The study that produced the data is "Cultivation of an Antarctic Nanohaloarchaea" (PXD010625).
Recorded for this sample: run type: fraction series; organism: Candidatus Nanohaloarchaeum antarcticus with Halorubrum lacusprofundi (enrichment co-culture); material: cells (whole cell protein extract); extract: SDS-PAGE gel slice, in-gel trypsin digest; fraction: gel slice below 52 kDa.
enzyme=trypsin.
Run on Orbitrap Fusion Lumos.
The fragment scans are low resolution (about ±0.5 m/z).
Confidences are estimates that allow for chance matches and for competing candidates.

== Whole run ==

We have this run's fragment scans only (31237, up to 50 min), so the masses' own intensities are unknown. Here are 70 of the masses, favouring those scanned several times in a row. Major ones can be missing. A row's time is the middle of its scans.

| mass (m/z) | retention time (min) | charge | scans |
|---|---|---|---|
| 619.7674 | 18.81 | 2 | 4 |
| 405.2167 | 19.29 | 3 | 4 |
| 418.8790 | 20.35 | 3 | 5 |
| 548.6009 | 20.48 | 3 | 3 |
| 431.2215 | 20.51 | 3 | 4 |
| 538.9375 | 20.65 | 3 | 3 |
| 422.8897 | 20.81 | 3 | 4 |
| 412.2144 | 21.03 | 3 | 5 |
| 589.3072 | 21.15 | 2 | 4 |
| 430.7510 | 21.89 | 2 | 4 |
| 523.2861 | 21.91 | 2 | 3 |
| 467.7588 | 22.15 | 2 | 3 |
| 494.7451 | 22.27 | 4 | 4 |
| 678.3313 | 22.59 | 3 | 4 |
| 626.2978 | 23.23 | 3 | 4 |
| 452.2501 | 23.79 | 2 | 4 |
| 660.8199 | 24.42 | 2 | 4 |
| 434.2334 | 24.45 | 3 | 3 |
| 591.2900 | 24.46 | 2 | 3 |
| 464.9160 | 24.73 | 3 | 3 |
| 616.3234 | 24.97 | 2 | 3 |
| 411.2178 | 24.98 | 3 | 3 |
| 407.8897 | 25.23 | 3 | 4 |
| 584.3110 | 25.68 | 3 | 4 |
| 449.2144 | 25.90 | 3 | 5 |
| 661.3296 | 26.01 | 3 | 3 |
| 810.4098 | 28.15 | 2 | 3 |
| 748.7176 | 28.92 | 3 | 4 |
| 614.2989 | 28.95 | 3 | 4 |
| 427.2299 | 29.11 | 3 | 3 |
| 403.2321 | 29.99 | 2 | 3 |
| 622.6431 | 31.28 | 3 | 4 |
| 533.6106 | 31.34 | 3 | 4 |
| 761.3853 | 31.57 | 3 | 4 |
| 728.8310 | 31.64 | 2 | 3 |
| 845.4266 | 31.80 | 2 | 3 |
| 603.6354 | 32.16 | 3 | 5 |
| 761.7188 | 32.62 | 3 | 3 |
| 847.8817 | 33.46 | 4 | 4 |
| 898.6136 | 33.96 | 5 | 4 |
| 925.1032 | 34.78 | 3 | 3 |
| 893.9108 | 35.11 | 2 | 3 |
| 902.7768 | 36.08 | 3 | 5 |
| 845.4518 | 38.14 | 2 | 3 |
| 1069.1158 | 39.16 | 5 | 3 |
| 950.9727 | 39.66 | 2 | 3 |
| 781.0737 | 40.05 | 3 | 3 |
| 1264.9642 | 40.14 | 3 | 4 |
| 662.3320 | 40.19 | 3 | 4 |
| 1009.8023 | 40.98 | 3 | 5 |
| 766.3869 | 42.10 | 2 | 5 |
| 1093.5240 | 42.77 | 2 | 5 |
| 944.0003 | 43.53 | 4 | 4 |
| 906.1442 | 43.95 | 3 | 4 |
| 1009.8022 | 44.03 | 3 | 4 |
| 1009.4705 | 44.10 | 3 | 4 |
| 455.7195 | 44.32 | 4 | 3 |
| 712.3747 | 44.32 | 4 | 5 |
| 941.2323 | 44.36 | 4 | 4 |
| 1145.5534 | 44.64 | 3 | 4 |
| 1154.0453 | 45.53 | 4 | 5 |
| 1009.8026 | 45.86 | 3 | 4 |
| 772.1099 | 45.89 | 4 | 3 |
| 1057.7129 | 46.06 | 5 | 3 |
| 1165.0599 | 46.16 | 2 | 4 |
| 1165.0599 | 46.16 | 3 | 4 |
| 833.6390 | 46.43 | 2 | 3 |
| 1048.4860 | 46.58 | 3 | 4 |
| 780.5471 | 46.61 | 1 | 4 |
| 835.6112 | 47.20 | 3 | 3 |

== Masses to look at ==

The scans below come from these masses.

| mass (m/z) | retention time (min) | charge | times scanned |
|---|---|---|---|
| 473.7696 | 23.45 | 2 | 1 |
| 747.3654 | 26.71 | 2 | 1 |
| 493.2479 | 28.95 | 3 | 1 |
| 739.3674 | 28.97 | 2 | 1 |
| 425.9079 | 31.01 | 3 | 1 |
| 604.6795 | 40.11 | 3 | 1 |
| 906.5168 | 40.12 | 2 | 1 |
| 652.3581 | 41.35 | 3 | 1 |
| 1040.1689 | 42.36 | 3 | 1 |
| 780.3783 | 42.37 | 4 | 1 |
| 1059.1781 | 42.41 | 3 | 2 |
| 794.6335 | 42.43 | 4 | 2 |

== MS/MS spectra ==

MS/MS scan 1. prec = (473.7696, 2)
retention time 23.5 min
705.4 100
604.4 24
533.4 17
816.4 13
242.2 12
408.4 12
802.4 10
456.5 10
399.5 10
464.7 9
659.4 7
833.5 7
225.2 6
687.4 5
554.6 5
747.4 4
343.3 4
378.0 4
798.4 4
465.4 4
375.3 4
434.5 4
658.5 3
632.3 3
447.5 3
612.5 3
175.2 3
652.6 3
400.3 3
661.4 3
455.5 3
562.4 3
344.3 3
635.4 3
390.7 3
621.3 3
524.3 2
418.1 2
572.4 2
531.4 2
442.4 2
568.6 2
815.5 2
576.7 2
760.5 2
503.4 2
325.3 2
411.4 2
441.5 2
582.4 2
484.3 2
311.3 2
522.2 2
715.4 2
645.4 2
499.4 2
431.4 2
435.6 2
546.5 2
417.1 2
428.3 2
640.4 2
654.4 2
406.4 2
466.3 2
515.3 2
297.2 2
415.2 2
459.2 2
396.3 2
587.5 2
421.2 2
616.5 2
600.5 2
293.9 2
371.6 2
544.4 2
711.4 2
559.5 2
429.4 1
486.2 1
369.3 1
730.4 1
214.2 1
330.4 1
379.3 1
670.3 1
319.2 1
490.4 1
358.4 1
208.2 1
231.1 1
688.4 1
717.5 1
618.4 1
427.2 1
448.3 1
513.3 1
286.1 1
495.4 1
Putative IDs:
1) LKSGDASLR | moderate, 80%
Fragment annotation:
175.2  y1
375.3  y3
705.4  y7
833.5  y8
242.2  b2
572.4  b6
659.4  b7
687.4  y7-H2O
815.5  y8-H2O
816.4  y8-NH3
408.4  y8-H2O^2
225.2  b2-NH3
464.7  precursor-H2O^2

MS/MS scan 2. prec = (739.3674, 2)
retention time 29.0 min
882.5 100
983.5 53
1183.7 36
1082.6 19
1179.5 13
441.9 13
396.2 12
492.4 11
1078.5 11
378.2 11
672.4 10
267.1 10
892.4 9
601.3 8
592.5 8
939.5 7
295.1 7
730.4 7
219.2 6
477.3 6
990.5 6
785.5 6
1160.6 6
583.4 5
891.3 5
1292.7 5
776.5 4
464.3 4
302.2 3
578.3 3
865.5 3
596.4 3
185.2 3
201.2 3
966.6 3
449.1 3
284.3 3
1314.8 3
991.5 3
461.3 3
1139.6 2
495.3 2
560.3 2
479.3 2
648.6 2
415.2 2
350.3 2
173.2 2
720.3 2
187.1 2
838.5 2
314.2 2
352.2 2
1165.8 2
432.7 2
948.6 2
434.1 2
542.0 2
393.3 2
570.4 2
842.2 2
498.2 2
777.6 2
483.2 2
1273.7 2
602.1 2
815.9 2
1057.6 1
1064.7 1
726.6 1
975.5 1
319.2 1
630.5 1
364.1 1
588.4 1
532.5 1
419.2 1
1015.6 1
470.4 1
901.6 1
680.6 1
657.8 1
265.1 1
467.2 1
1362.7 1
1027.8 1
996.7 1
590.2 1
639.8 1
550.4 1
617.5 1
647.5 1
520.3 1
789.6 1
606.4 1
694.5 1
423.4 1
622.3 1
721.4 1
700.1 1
Putative IDs:
1) YMTVTPIAHTMGR | very high, 99%
Fragment annotation:
464.3  y4
601.3  y5
672.4  y6
785.5  y7
882.5  y8
441.9  y8^2
983.5  y9
492.4  y9^2
1082.6  y10
1183.7  y11
592.5  y11^2
1314.8  y12
295.1  b2
396.2  b3
495.3  b4
596.4  b5
865.5  y8-NH3
966.6  y9-NH3
378.2  b3-H2O
477.3  b4-H2O
578.3  b5-H2O
267.1  a2
730.4  precursor-H2O^2
602.1  y5+i

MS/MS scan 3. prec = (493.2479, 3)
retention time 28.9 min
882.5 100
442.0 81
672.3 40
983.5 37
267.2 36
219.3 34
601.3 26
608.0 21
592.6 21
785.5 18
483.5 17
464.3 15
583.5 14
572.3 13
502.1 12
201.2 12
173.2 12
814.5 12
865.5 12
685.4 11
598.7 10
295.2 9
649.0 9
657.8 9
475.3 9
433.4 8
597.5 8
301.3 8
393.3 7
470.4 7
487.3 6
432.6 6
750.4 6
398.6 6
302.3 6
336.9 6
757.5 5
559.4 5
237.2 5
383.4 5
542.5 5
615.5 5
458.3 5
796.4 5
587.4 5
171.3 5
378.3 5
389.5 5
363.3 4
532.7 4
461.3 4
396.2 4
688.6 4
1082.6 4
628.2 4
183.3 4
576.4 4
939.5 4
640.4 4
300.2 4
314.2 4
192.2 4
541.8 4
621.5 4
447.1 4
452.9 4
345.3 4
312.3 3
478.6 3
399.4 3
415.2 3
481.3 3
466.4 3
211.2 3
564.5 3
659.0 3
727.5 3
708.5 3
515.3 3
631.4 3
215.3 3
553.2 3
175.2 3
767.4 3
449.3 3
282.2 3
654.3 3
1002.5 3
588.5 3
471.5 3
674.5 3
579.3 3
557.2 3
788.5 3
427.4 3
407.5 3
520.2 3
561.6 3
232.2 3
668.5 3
Same neutral mass as scan 2, in a different charge state and at about the same time. The peaks in common include scan 2's y5, y6, y7, y8, y8^2, y9, y10 and y11^2.
Putative IDs:
1) YMTVTPIAHTMGR | very high, 99%
Fragment annotation:
175.2  y1
232.2  y2
363.3  y3
464.3  y4
601.3  y5
672.3  y6
785.5  y7
882.5  y8
442.0  y8^2
983.5  y9
1082.6  y10
541.8  y10^2
592.6  y11^2
657.8  y12^2
295.2  b2
396.2  b3
865.5  y8-NH3
483.5  y9-H2O^2
583.5  y11-H2O^2
649.0  y12-H2O^2
267.2  a2

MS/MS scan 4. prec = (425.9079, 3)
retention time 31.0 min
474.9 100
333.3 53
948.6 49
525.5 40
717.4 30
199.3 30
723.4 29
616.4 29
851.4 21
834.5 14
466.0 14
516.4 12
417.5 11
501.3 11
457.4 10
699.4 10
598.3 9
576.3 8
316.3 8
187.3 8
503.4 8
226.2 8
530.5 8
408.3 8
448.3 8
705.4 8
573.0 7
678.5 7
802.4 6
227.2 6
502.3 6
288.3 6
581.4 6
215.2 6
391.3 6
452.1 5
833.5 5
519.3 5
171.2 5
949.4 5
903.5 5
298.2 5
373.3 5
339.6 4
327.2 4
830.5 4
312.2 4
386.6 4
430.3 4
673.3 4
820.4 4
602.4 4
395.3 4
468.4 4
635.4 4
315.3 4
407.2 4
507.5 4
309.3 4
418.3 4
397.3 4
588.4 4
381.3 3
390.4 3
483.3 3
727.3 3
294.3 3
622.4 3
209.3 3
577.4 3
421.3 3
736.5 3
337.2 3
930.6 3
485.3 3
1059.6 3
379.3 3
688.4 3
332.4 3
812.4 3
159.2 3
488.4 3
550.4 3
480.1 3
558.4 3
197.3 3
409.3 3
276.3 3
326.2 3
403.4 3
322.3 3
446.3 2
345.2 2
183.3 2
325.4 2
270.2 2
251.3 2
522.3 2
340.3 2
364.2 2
Putative IDs:
1) IITPQFKDWK | very high, 99%
Fragment annotation:
333.3  y2
448.3  y3
576.3  y4
723.4  y5
851.4  y6
948.6  y7
474.9  y7^2
525.5  y8^2
316.3  y2-NH3
558.4  y4-H2O
834.5  y6-NH3
417.5  y6-H2O^2
466.0  y7-H2O^2
516.4  y8-H2O^2
199.3  a2
159.2  W immonium
577.4  y4+i
949.4  y7+i

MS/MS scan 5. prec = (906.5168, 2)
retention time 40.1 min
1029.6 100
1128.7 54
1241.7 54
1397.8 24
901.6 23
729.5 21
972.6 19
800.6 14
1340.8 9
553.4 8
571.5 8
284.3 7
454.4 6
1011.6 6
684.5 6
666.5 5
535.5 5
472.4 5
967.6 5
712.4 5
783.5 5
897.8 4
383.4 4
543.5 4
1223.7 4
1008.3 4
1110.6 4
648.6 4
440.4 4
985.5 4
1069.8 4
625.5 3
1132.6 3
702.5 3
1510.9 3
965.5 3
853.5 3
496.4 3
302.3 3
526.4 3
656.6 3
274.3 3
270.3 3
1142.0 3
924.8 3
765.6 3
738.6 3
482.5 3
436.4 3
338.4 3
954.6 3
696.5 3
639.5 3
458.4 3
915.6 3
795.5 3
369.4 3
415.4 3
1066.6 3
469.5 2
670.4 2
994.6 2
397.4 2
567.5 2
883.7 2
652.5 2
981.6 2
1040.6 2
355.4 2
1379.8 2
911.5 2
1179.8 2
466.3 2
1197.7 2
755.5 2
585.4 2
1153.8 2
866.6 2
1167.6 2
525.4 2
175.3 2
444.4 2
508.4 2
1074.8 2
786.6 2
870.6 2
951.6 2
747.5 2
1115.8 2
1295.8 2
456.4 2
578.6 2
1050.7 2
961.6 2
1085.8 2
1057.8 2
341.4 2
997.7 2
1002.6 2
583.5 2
Putative IDs:
1) STLLGVLVGATAPTAGEVR | very high, 99%
Fragment annotation:
175.3  y1
729.5  y7
800.6  y8
901.6  y9
972.6  y10
1029.6  y11
1128.7  y12
1241.7  y13
1340.8  y14
1397.8  y15
302.3  b3
415.4  b4
472.4  b5
571.5  b6
684.5  b7
911.5  b10
954.6  y10-H2O
1011.6  y11-H2O
1110.6  y12-H2O
1223.7  y13-H2O
1379.8  y15-H2O
284.3  b3-H2O
397.4  b4-H2O
454.4  b5-H2O
553.4  b6-H2O
666.5  b7-H2O
765.6  b8-H2O
994.6  b11-H2O
444.4  a5
543.5  a6
656.6  a7
755.5  a8

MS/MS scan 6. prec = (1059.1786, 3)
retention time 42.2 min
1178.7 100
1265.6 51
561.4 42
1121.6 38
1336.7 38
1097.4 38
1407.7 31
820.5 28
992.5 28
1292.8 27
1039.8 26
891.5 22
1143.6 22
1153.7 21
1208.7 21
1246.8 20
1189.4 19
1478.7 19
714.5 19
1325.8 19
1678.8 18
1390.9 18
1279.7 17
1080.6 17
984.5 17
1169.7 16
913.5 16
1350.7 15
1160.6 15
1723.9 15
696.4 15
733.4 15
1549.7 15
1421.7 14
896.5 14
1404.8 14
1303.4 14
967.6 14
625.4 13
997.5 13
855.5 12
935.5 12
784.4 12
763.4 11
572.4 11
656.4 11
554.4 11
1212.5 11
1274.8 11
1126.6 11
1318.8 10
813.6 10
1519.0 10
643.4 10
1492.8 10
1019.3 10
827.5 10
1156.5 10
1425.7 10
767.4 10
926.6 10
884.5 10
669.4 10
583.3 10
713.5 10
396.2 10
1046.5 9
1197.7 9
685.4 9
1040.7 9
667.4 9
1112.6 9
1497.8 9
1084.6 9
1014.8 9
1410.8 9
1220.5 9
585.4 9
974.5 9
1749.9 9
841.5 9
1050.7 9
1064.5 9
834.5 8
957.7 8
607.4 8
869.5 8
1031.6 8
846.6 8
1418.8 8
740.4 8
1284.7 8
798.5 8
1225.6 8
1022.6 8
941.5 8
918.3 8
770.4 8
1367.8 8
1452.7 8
Putative IDs:
1) GAATIASAAAEALAEQAEAAAASGETASD(+57.02)PAAFR | moderate, 65%
Fragment annotation:
561.4  y5
733.4  y6
820.5  y7
891.5  y8
992.5  y9
1121.6  y10
1265.6  y12
1336.7  y13
1407.7  y14
1478.7  y15
1549.7  y16
1678.8  y17
1749.9  y18
1039.8  y21^2
572.4  b7
643.4  b8
714.5  b9
1169.7  b14
1497.8  b17
974.5  y9-H2O
1160.6  y11-H2O
396.2  b5-H2O
554.4  b7-H2O
625.4  b8-H2O
896.5  b11-H2O
967.6  b12-H2O
1080.6  b13-H2O
1178.7  y11 or b27^2

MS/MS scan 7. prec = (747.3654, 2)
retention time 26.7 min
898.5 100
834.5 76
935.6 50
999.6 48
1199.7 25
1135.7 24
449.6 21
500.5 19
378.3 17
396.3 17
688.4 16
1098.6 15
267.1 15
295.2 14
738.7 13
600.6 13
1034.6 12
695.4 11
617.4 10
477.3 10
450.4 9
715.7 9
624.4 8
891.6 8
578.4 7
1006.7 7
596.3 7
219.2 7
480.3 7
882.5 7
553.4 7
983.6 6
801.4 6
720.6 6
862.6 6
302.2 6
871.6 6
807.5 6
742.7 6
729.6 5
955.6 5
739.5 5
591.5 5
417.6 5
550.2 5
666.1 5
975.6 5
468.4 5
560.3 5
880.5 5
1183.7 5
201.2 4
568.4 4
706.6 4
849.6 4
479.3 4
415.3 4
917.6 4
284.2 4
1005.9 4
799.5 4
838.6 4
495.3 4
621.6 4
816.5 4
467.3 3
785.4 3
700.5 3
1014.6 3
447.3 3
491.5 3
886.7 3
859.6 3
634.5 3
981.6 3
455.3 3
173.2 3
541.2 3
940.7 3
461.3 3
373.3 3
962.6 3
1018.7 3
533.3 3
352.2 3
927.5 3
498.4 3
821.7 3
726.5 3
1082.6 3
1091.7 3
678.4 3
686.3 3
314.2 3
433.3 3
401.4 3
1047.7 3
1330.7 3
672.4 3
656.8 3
Against scan 3, this peptide measures about 15.99 Da heavier. Recurring here: that scan's b2 and b3. Shifted by that mass: scan 3's y4 to 480.3, y5 to 617.4, y6 to 688.4, y7 to 801.4, y8 to 898.5.
Putative IDs:
1) YMTVTPIAHTM(+15.99)GR | very high, 99%
Fragment annotation:
480.3  y4
617.4  y5
688.4  y6
801.4  y7
898.5  y8
449.6  y8^2
999.6  y9
500.5  y9^2
1098.6  y10
1199.7  y11
600.6  y11^2
1330.7  y12
295.2  b2
396.3  b3
495.3  b4
596.3  b5
1014.6  b9
880.5  y8-H2O
981.6  y9-H2O
378.3  b3-H2O
477.3  b4-H2O
578.4  b5-H2O
859.6  b8-H2O
267.1  a2
467.3  a4
568.4  a5
738.7  precursor-H2O^2

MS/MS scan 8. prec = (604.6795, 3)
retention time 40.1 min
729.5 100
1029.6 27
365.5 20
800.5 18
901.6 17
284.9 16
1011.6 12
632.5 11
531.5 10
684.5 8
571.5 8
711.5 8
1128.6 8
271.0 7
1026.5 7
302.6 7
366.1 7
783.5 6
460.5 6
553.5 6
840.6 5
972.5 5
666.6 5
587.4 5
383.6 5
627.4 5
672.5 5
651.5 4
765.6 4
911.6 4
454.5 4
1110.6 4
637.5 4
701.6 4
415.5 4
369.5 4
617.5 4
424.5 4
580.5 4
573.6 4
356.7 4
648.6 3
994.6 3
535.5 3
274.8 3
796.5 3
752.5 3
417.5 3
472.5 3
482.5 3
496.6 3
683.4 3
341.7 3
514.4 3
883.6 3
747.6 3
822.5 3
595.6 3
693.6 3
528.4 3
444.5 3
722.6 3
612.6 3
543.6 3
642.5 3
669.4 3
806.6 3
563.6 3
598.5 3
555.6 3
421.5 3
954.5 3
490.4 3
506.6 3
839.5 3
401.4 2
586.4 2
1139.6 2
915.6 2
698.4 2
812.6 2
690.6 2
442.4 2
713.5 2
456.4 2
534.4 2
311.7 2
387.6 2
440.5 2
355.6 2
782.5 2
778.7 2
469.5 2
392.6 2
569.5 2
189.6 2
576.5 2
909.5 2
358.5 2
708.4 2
Same neutral mass as scan 5, at another charge and at about the same time. Recurring here: that scan's b7, b10, y7, y8, y9, y10, y11 and y12.
Putative IDs:
1) STLLGVLVGATAPTAGEVR | very high, 99%
Fragment annotation:
531.5  y5
632.5  y6
729.5  y7
365.5  y7^2
800.5  y8
901.6  y9
972.5  y10
1029.6  y11
1128.6  y12
571.5  b6
684.5  b7
840.6  b9
911.6  b10
1011.6  y11-H2O

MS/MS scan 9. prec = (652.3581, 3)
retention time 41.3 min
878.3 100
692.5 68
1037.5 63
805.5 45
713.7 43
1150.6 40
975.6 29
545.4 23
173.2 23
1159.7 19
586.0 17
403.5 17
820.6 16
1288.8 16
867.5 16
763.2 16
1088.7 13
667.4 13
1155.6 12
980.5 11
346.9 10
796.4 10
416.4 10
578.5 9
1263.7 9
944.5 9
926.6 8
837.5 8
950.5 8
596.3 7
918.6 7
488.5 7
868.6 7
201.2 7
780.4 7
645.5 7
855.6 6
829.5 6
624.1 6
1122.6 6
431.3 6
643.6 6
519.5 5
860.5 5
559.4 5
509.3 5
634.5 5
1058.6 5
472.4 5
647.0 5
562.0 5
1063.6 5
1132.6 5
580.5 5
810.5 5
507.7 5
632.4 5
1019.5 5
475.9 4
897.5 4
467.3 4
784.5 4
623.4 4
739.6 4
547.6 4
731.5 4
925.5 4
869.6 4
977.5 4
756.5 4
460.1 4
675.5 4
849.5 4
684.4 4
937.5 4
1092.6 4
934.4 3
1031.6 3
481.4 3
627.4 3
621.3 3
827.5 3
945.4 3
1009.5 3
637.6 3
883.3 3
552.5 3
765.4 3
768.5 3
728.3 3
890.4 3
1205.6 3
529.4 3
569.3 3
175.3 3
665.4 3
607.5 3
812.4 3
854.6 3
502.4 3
Putative IDs:
1) SIDDVHEALGIIFEKLR | very high, 99%
Fragment annotation:
175.3  y1
416.4  y3
545.4  y4
692.5  y5
346.9  y5^2
805.5  y6
403.5  y6^2
918.6  y7
975.6  y8
488.5  y8^2
1088.7  y9
1159.7  y10
580.5  y10^2
1288.8  y11
713.7  y12^2
763.2  y13^2
820.6  y14^2
878.3  y15^2
586.0  y15^3
201.2  b2
431.3  b4
667.4  b6
796.4  b7
867.5  b8
980.5  b9
1037.5  b10
1150.6  b11
1263.7  b12
632.4  b12^2
675.5  y5-NH3
1019.5  b10-H2O
1132.6  b11-H2O
173.2  a2
868.6  b8+i

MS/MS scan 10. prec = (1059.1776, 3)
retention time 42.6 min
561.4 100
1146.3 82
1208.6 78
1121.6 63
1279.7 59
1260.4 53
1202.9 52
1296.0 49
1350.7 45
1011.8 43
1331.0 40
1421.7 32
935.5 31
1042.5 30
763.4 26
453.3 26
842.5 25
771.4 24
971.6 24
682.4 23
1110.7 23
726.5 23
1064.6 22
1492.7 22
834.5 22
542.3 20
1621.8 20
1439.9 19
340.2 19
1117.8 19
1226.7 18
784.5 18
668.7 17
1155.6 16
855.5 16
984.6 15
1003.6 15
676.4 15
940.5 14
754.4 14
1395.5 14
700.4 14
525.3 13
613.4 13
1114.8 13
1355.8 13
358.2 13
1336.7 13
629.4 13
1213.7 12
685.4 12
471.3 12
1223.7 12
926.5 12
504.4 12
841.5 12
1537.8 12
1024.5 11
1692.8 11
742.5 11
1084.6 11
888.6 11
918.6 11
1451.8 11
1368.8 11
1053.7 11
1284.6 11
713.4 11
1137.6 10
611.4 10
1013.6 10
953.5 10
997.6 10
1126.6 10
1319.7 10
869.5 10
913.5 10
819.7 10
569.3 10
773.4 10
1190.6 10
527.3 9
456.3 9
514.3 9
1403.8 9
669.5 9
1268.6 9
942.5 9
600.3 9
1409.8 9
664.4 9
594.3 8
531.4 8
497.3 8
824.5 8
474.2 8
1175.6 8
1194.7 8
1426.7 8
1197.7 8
Putative IDs:
1) (+57.02)-GAATIASAAAEALAEQAEAAAASGETASDPAAFR | moderate, 65%
Fragment annotation:
561.4  y5
676.4  y6
763.4  y7
834.5  y8
935.5  y9
1064.6  y10
1121.6  y11
1208.6  y12
1279.7  y13
1350.7  y14
1421.7  y15
1492.7  y16
1621.8  y17
1692.8  y18
1202.9  y25^2
1409.8  y30^2
358.2  b4
471.3  b5
542.3  b6
629.4  b7
700.4  b8
771.4  b9
842.5  b10
971.6  b11
1042.5  b12
1155.6  b13
1226.7  b14
1355.8  b15
913.5  b20^2
984.6  b22^2
1190.6  y12-H2O
1403.8  y15-H2O
340.2  b4-H2O
453.3  b5-H2O
611.4  b7-H2O
682.4  b8-H2O
824.5  b10-H2O
953.5  b11-H2O
1024.5  b12-H2O
1137.6  b13-H2O
1197.7  b27-H2O^2
514.3  a6

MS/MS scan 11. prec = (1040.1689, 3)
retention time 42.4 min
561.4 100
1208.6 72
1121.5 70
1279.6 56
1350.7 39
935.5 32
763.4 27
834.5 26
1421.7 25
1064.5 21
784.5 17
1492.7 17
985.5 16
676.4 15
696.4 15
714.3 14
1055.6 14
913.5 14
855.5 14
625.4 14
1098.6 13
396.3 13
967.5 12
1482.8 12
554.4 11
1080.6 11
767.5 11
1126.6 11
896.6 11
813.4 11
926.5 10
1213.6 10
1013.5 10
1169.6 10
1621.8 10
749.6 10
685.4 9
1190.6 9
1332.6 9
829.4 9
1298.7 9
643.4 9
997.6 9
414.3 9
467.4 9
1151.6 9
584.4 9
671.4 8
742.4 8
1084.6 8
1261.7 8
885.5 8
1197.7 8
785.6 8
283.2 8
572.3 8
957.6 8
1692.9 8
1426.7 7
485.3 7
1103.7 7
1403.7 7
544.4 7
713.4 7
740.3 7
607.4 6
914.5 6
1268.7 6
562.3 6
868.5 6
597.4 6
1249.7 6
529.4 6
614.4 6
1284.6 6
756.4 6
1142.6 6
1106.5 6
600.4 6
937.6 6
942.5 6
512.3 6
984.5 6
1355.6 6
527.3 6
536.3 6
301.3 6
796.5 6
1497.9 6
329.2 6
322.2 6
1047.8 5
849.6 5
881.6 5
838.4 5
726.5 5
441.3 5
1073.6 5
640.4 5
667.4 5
Putative IDs:
1) GAATIASAAAEALAEQAEAAAASGETASDPAAFR | very high, 99%
Fragment annotation:
322.2  y2
561.4  y5
676.4  y6
763.4  y7
834.5  y8
935.5  y9
1064.5  y10
1121.5  y11
1208.6  y12
1279.6  y13
640.4  y13^2
1350.7  y14
1421.7  y15
1492.7  y16
1621.8  y17
1692.9  y18
301.3  b4
414.3  b5
485.3  b6
572.3  b7
643.4  b8
714.3  b9
985.5  b12
1098.6  b13
1298.7  b15
1426.7  b16
1497.9  b17
749.6  b17^2
849.6  b19^2
1190.6  y12-H2O
1261.7  y13-H2O
1332.6  y14-H2O
1403.7  y15-H2O
283.2  b4-H2O
396.3  b5-H2O
467.4  b6-H2O
554.4  b7-H2O
625.4  b8-H2O
696.4  b9-H2O
767.5  b10-H2O
896.6  b11-H2O
967.5  b12-H2O
1080.6  b13-H2O
1151.6  b14-H2O
957.6  a12
1169.6  b14 or b27-H2O^2
562.3  y5+i

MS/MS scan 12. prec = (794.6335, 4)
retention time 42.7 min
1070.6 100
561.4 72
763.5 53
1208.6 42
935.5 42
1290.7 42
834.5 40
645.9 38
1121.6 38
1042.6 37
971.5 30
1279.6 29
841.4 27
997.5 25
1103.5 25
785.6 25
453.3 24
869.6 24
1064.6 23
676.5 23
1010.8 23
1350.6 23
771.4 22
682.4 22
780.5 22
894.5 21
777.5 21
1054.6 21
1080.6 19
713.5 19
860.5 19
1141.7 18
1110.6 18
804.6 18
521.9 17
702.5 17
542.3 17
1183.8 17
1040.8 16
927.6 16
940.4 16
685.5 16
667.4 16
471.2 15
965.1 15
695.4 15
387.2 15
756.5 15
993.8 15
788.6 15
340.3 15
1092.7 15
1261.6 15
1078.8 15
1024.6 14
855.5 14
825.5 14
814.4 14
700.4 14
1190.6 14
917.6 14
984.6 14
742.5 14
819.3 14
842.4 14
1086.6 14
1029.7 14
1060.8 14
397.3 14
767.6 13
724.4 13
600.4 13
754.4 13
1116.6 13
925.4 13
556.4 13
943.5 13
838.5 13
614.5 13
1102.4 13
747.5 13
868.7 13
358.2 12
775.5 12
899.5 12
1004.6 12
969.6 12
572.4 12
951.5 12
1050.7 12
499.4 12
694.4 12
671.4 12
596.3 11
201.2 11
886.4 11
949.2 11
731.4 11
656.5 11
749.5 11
Compared with scan 11, the neutral mass is about 57.02 Da heavier. Recurring here: that scan's y7, y8, y9, y10, y11, y12, y13 and y14. Shifted by that mass: scan 11's b4 to 358.2, b5 to 471.2, b6 to 542.3, b8 to 700.4, b9 to 771.4.
Putative IDs:
1) (+57.02)-GAATIASAAAEALAEQAEAAAASGETASDPAAFR | low, 50%
Fragment annotation:
561.4  y5
763.5  y7
834.5  y8
935.5  y9
1064.6  y10
1121.6  y11
1208.6  y12
1279.6  y13
1350.6  y14
358.2  b4
471.2  b5
542.3  b6
700.4  b8
771.4  b9
971.5  b11
1042.6  b12
949.2  b21^2
984.6  b22^2
1190.6  y12-H2O
1261.6  y13-H2O
453.3  b5-H2O
682.4  b8-H2O
1024.6  b12-H2O
814.4  a10
943.5  a11

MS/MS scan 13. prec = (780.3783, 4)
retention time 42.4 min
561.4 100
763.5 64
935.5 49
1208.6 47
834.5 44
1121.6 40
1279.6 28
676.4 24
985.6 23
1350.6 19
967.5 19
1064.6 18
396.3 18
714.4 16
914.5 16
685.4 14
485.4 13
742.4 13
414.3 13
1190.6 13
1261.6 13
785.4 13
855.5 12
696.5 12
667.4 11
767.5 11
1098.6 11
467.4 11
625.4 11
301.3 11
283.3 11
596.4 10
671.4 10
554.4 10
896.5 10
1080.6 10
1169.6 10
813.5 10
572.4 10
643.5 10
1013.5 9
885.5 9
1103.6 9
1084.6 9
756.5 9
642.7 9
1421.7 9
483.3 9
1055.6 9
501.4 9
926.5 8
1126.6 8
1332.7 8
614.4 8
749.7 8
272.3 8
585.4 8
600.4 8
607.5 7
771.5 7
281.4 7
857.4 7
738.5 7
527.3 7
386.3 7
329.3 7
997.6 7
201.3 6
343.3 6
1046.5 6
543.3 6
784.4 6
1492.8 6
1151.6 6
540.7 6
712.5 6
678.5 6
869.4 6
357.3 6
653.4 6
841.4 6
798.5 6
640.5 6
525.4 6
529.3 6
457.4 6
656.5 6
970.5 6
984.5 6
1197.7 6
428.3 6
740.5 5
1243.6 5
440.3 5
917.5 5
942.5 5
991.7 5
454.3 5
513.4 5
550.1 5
The same neutral mass as scan 11, at another charge and at about the same time. The peaks in common include scan 11's y10, y11, y12, y13, y13^2, y14, y15 and y16.
Putative IDs:
1) GAATIASAAAEALAEQAEAAAASGETASDPAAFR | very high, 99%
Fragment annotation:
561.4  y5
281.4  y5^2
676.4  y6
763.5  y7
834.5  y8
935.5  y9
1064.6  y10
1121.6  y11
1208.6  y12
1279.6  y13
640.5  y13^2
1350.6  y14
1421.7  y15
1492.8  y16
301.3  b4
414.3  b5
485.4  b6
572.4  b7
643.5  b8
714.4  b9
785.4  b10
914.5  b11
985.6  b12
1098.6  b13
749.7  b17^2
543.3  y5-H2O
917.5  y9-H2O
1046.5  y10-H2O
1190.6  y12-H2O
1261.6  y13-H2O
1332.7  y14-H2O
283.3  b4-H2O
396.3  b5-H2O
467.4  b6-H2O
554.4  b7-H2O
625.4  b8-H2O
696.5  b9-H2O
767.5  b10-H2O
896.5  b11-H2O
967.5  b12-H2O
1080.6  b13-H2O
1151.6  b14-H2O
740.5  b17-H2O^2
386.3  a5
1169.6  b14 or b27-H2O^2

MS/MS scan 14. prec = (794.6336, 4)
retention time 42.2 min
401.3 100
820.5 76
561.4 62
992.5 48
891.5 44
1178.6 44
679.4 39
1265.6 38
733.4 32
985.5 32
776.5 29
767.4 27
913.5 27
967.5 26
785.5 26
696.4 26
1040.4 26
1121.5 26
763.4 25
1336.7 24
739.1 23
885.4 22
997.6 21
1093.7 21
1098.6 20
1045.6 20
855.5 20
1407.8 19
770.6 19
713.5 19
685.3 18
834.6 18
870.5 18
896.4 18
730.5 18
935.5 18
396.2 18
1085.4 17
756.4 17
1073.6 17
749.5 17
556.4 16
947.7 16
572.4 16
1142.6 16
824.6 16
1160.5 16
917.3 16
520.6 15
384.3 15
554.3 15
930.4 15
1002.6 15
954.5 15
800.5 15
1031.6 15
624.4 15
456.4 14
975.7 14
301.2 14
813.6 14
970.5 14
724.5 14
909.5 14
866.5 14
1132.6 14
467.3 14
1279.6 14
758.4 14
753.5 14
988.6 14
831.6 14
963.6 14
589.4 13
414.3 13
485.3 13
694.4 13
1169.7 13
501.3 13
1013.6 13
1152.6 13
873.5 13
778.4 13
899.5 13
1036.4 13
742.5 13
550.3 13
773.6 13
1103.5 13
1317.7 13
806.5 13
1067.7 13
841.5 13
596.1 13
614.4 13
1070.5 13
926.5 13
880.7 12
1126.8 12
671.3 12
Compared with scan 11, the neutral mass is about 57.02 Da heavier. Shared peaks include scan 11's b4, b5, b6, b7, b12, b13, b17^2 and y5. Shifted by that mass: scan 11's y6 to 733.4, y7 to 820.5, y8 to 891.5, y9 to 992.5, y10 to 1121.5.
Putative IDs:
1) GAATIASAAAEALAEQAEAAAASGETASD(+57.02)PAAFR | moderate, 75%
Fragment annotation:
561.4  y5
733.4  y6
820.5  y7
891.5  y8
992.5  y9
1121.5  y10
1178.6  y11
1265.6  y12
1336.7  y13
1407.8  y14
301.2  b4
414.3  b5
485.3  b6
572.4  b7
785.5  b10
985.5  b12
1098.6  b13
1169.7  b14
749.5  b17^2
873.5  y8-H2O
1160.5  y11-H2O
396.2  b5-H2O
467.3  b6-H2O
554.3  b7-H2O
696.4  b9-H2O
767.4  b10-H2O
896.4  b11-H2O
967.5  b12-H2O

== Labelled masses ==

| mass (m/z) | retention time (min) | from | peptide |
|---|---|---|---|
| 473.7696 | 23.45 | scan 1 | LKSGDASLR (uncertain) |
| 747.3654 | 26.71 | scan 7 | YMTVTPIAHTM(+15.99)GR |
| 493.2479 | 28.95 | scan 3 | YMTVTPIAHTMGR |
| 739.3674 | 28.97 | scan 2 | YMTVTPIAHTMGR |
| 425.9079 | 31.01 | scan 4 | IITPQFKDWK |
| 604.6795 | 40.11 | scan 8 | STLLGVLVGATAPTAGEVR |
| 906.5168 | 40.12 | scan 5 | STLLGVLVGATAPTAGEVR |
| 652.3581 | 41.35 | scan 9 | SIDDVHEALGIIFEKLR |
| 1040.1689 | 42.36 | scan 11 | GAATIASAAAEALAEQAEAAAASGETASDPAAFR |
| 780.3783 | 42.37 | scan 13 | GAATIASAAAEALAEQAEAAAASGETASDPAAFR |
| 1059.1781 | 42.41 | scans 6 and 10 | (+57.02)-GAATIASAAAEALAEQAEAAAASGETASDPAAFR (uncertain) |
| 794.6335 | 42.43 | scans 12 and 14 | GAATIASAAAEALAEQAEAAAASGETASD(+57.02)PAAFR (uncertain) |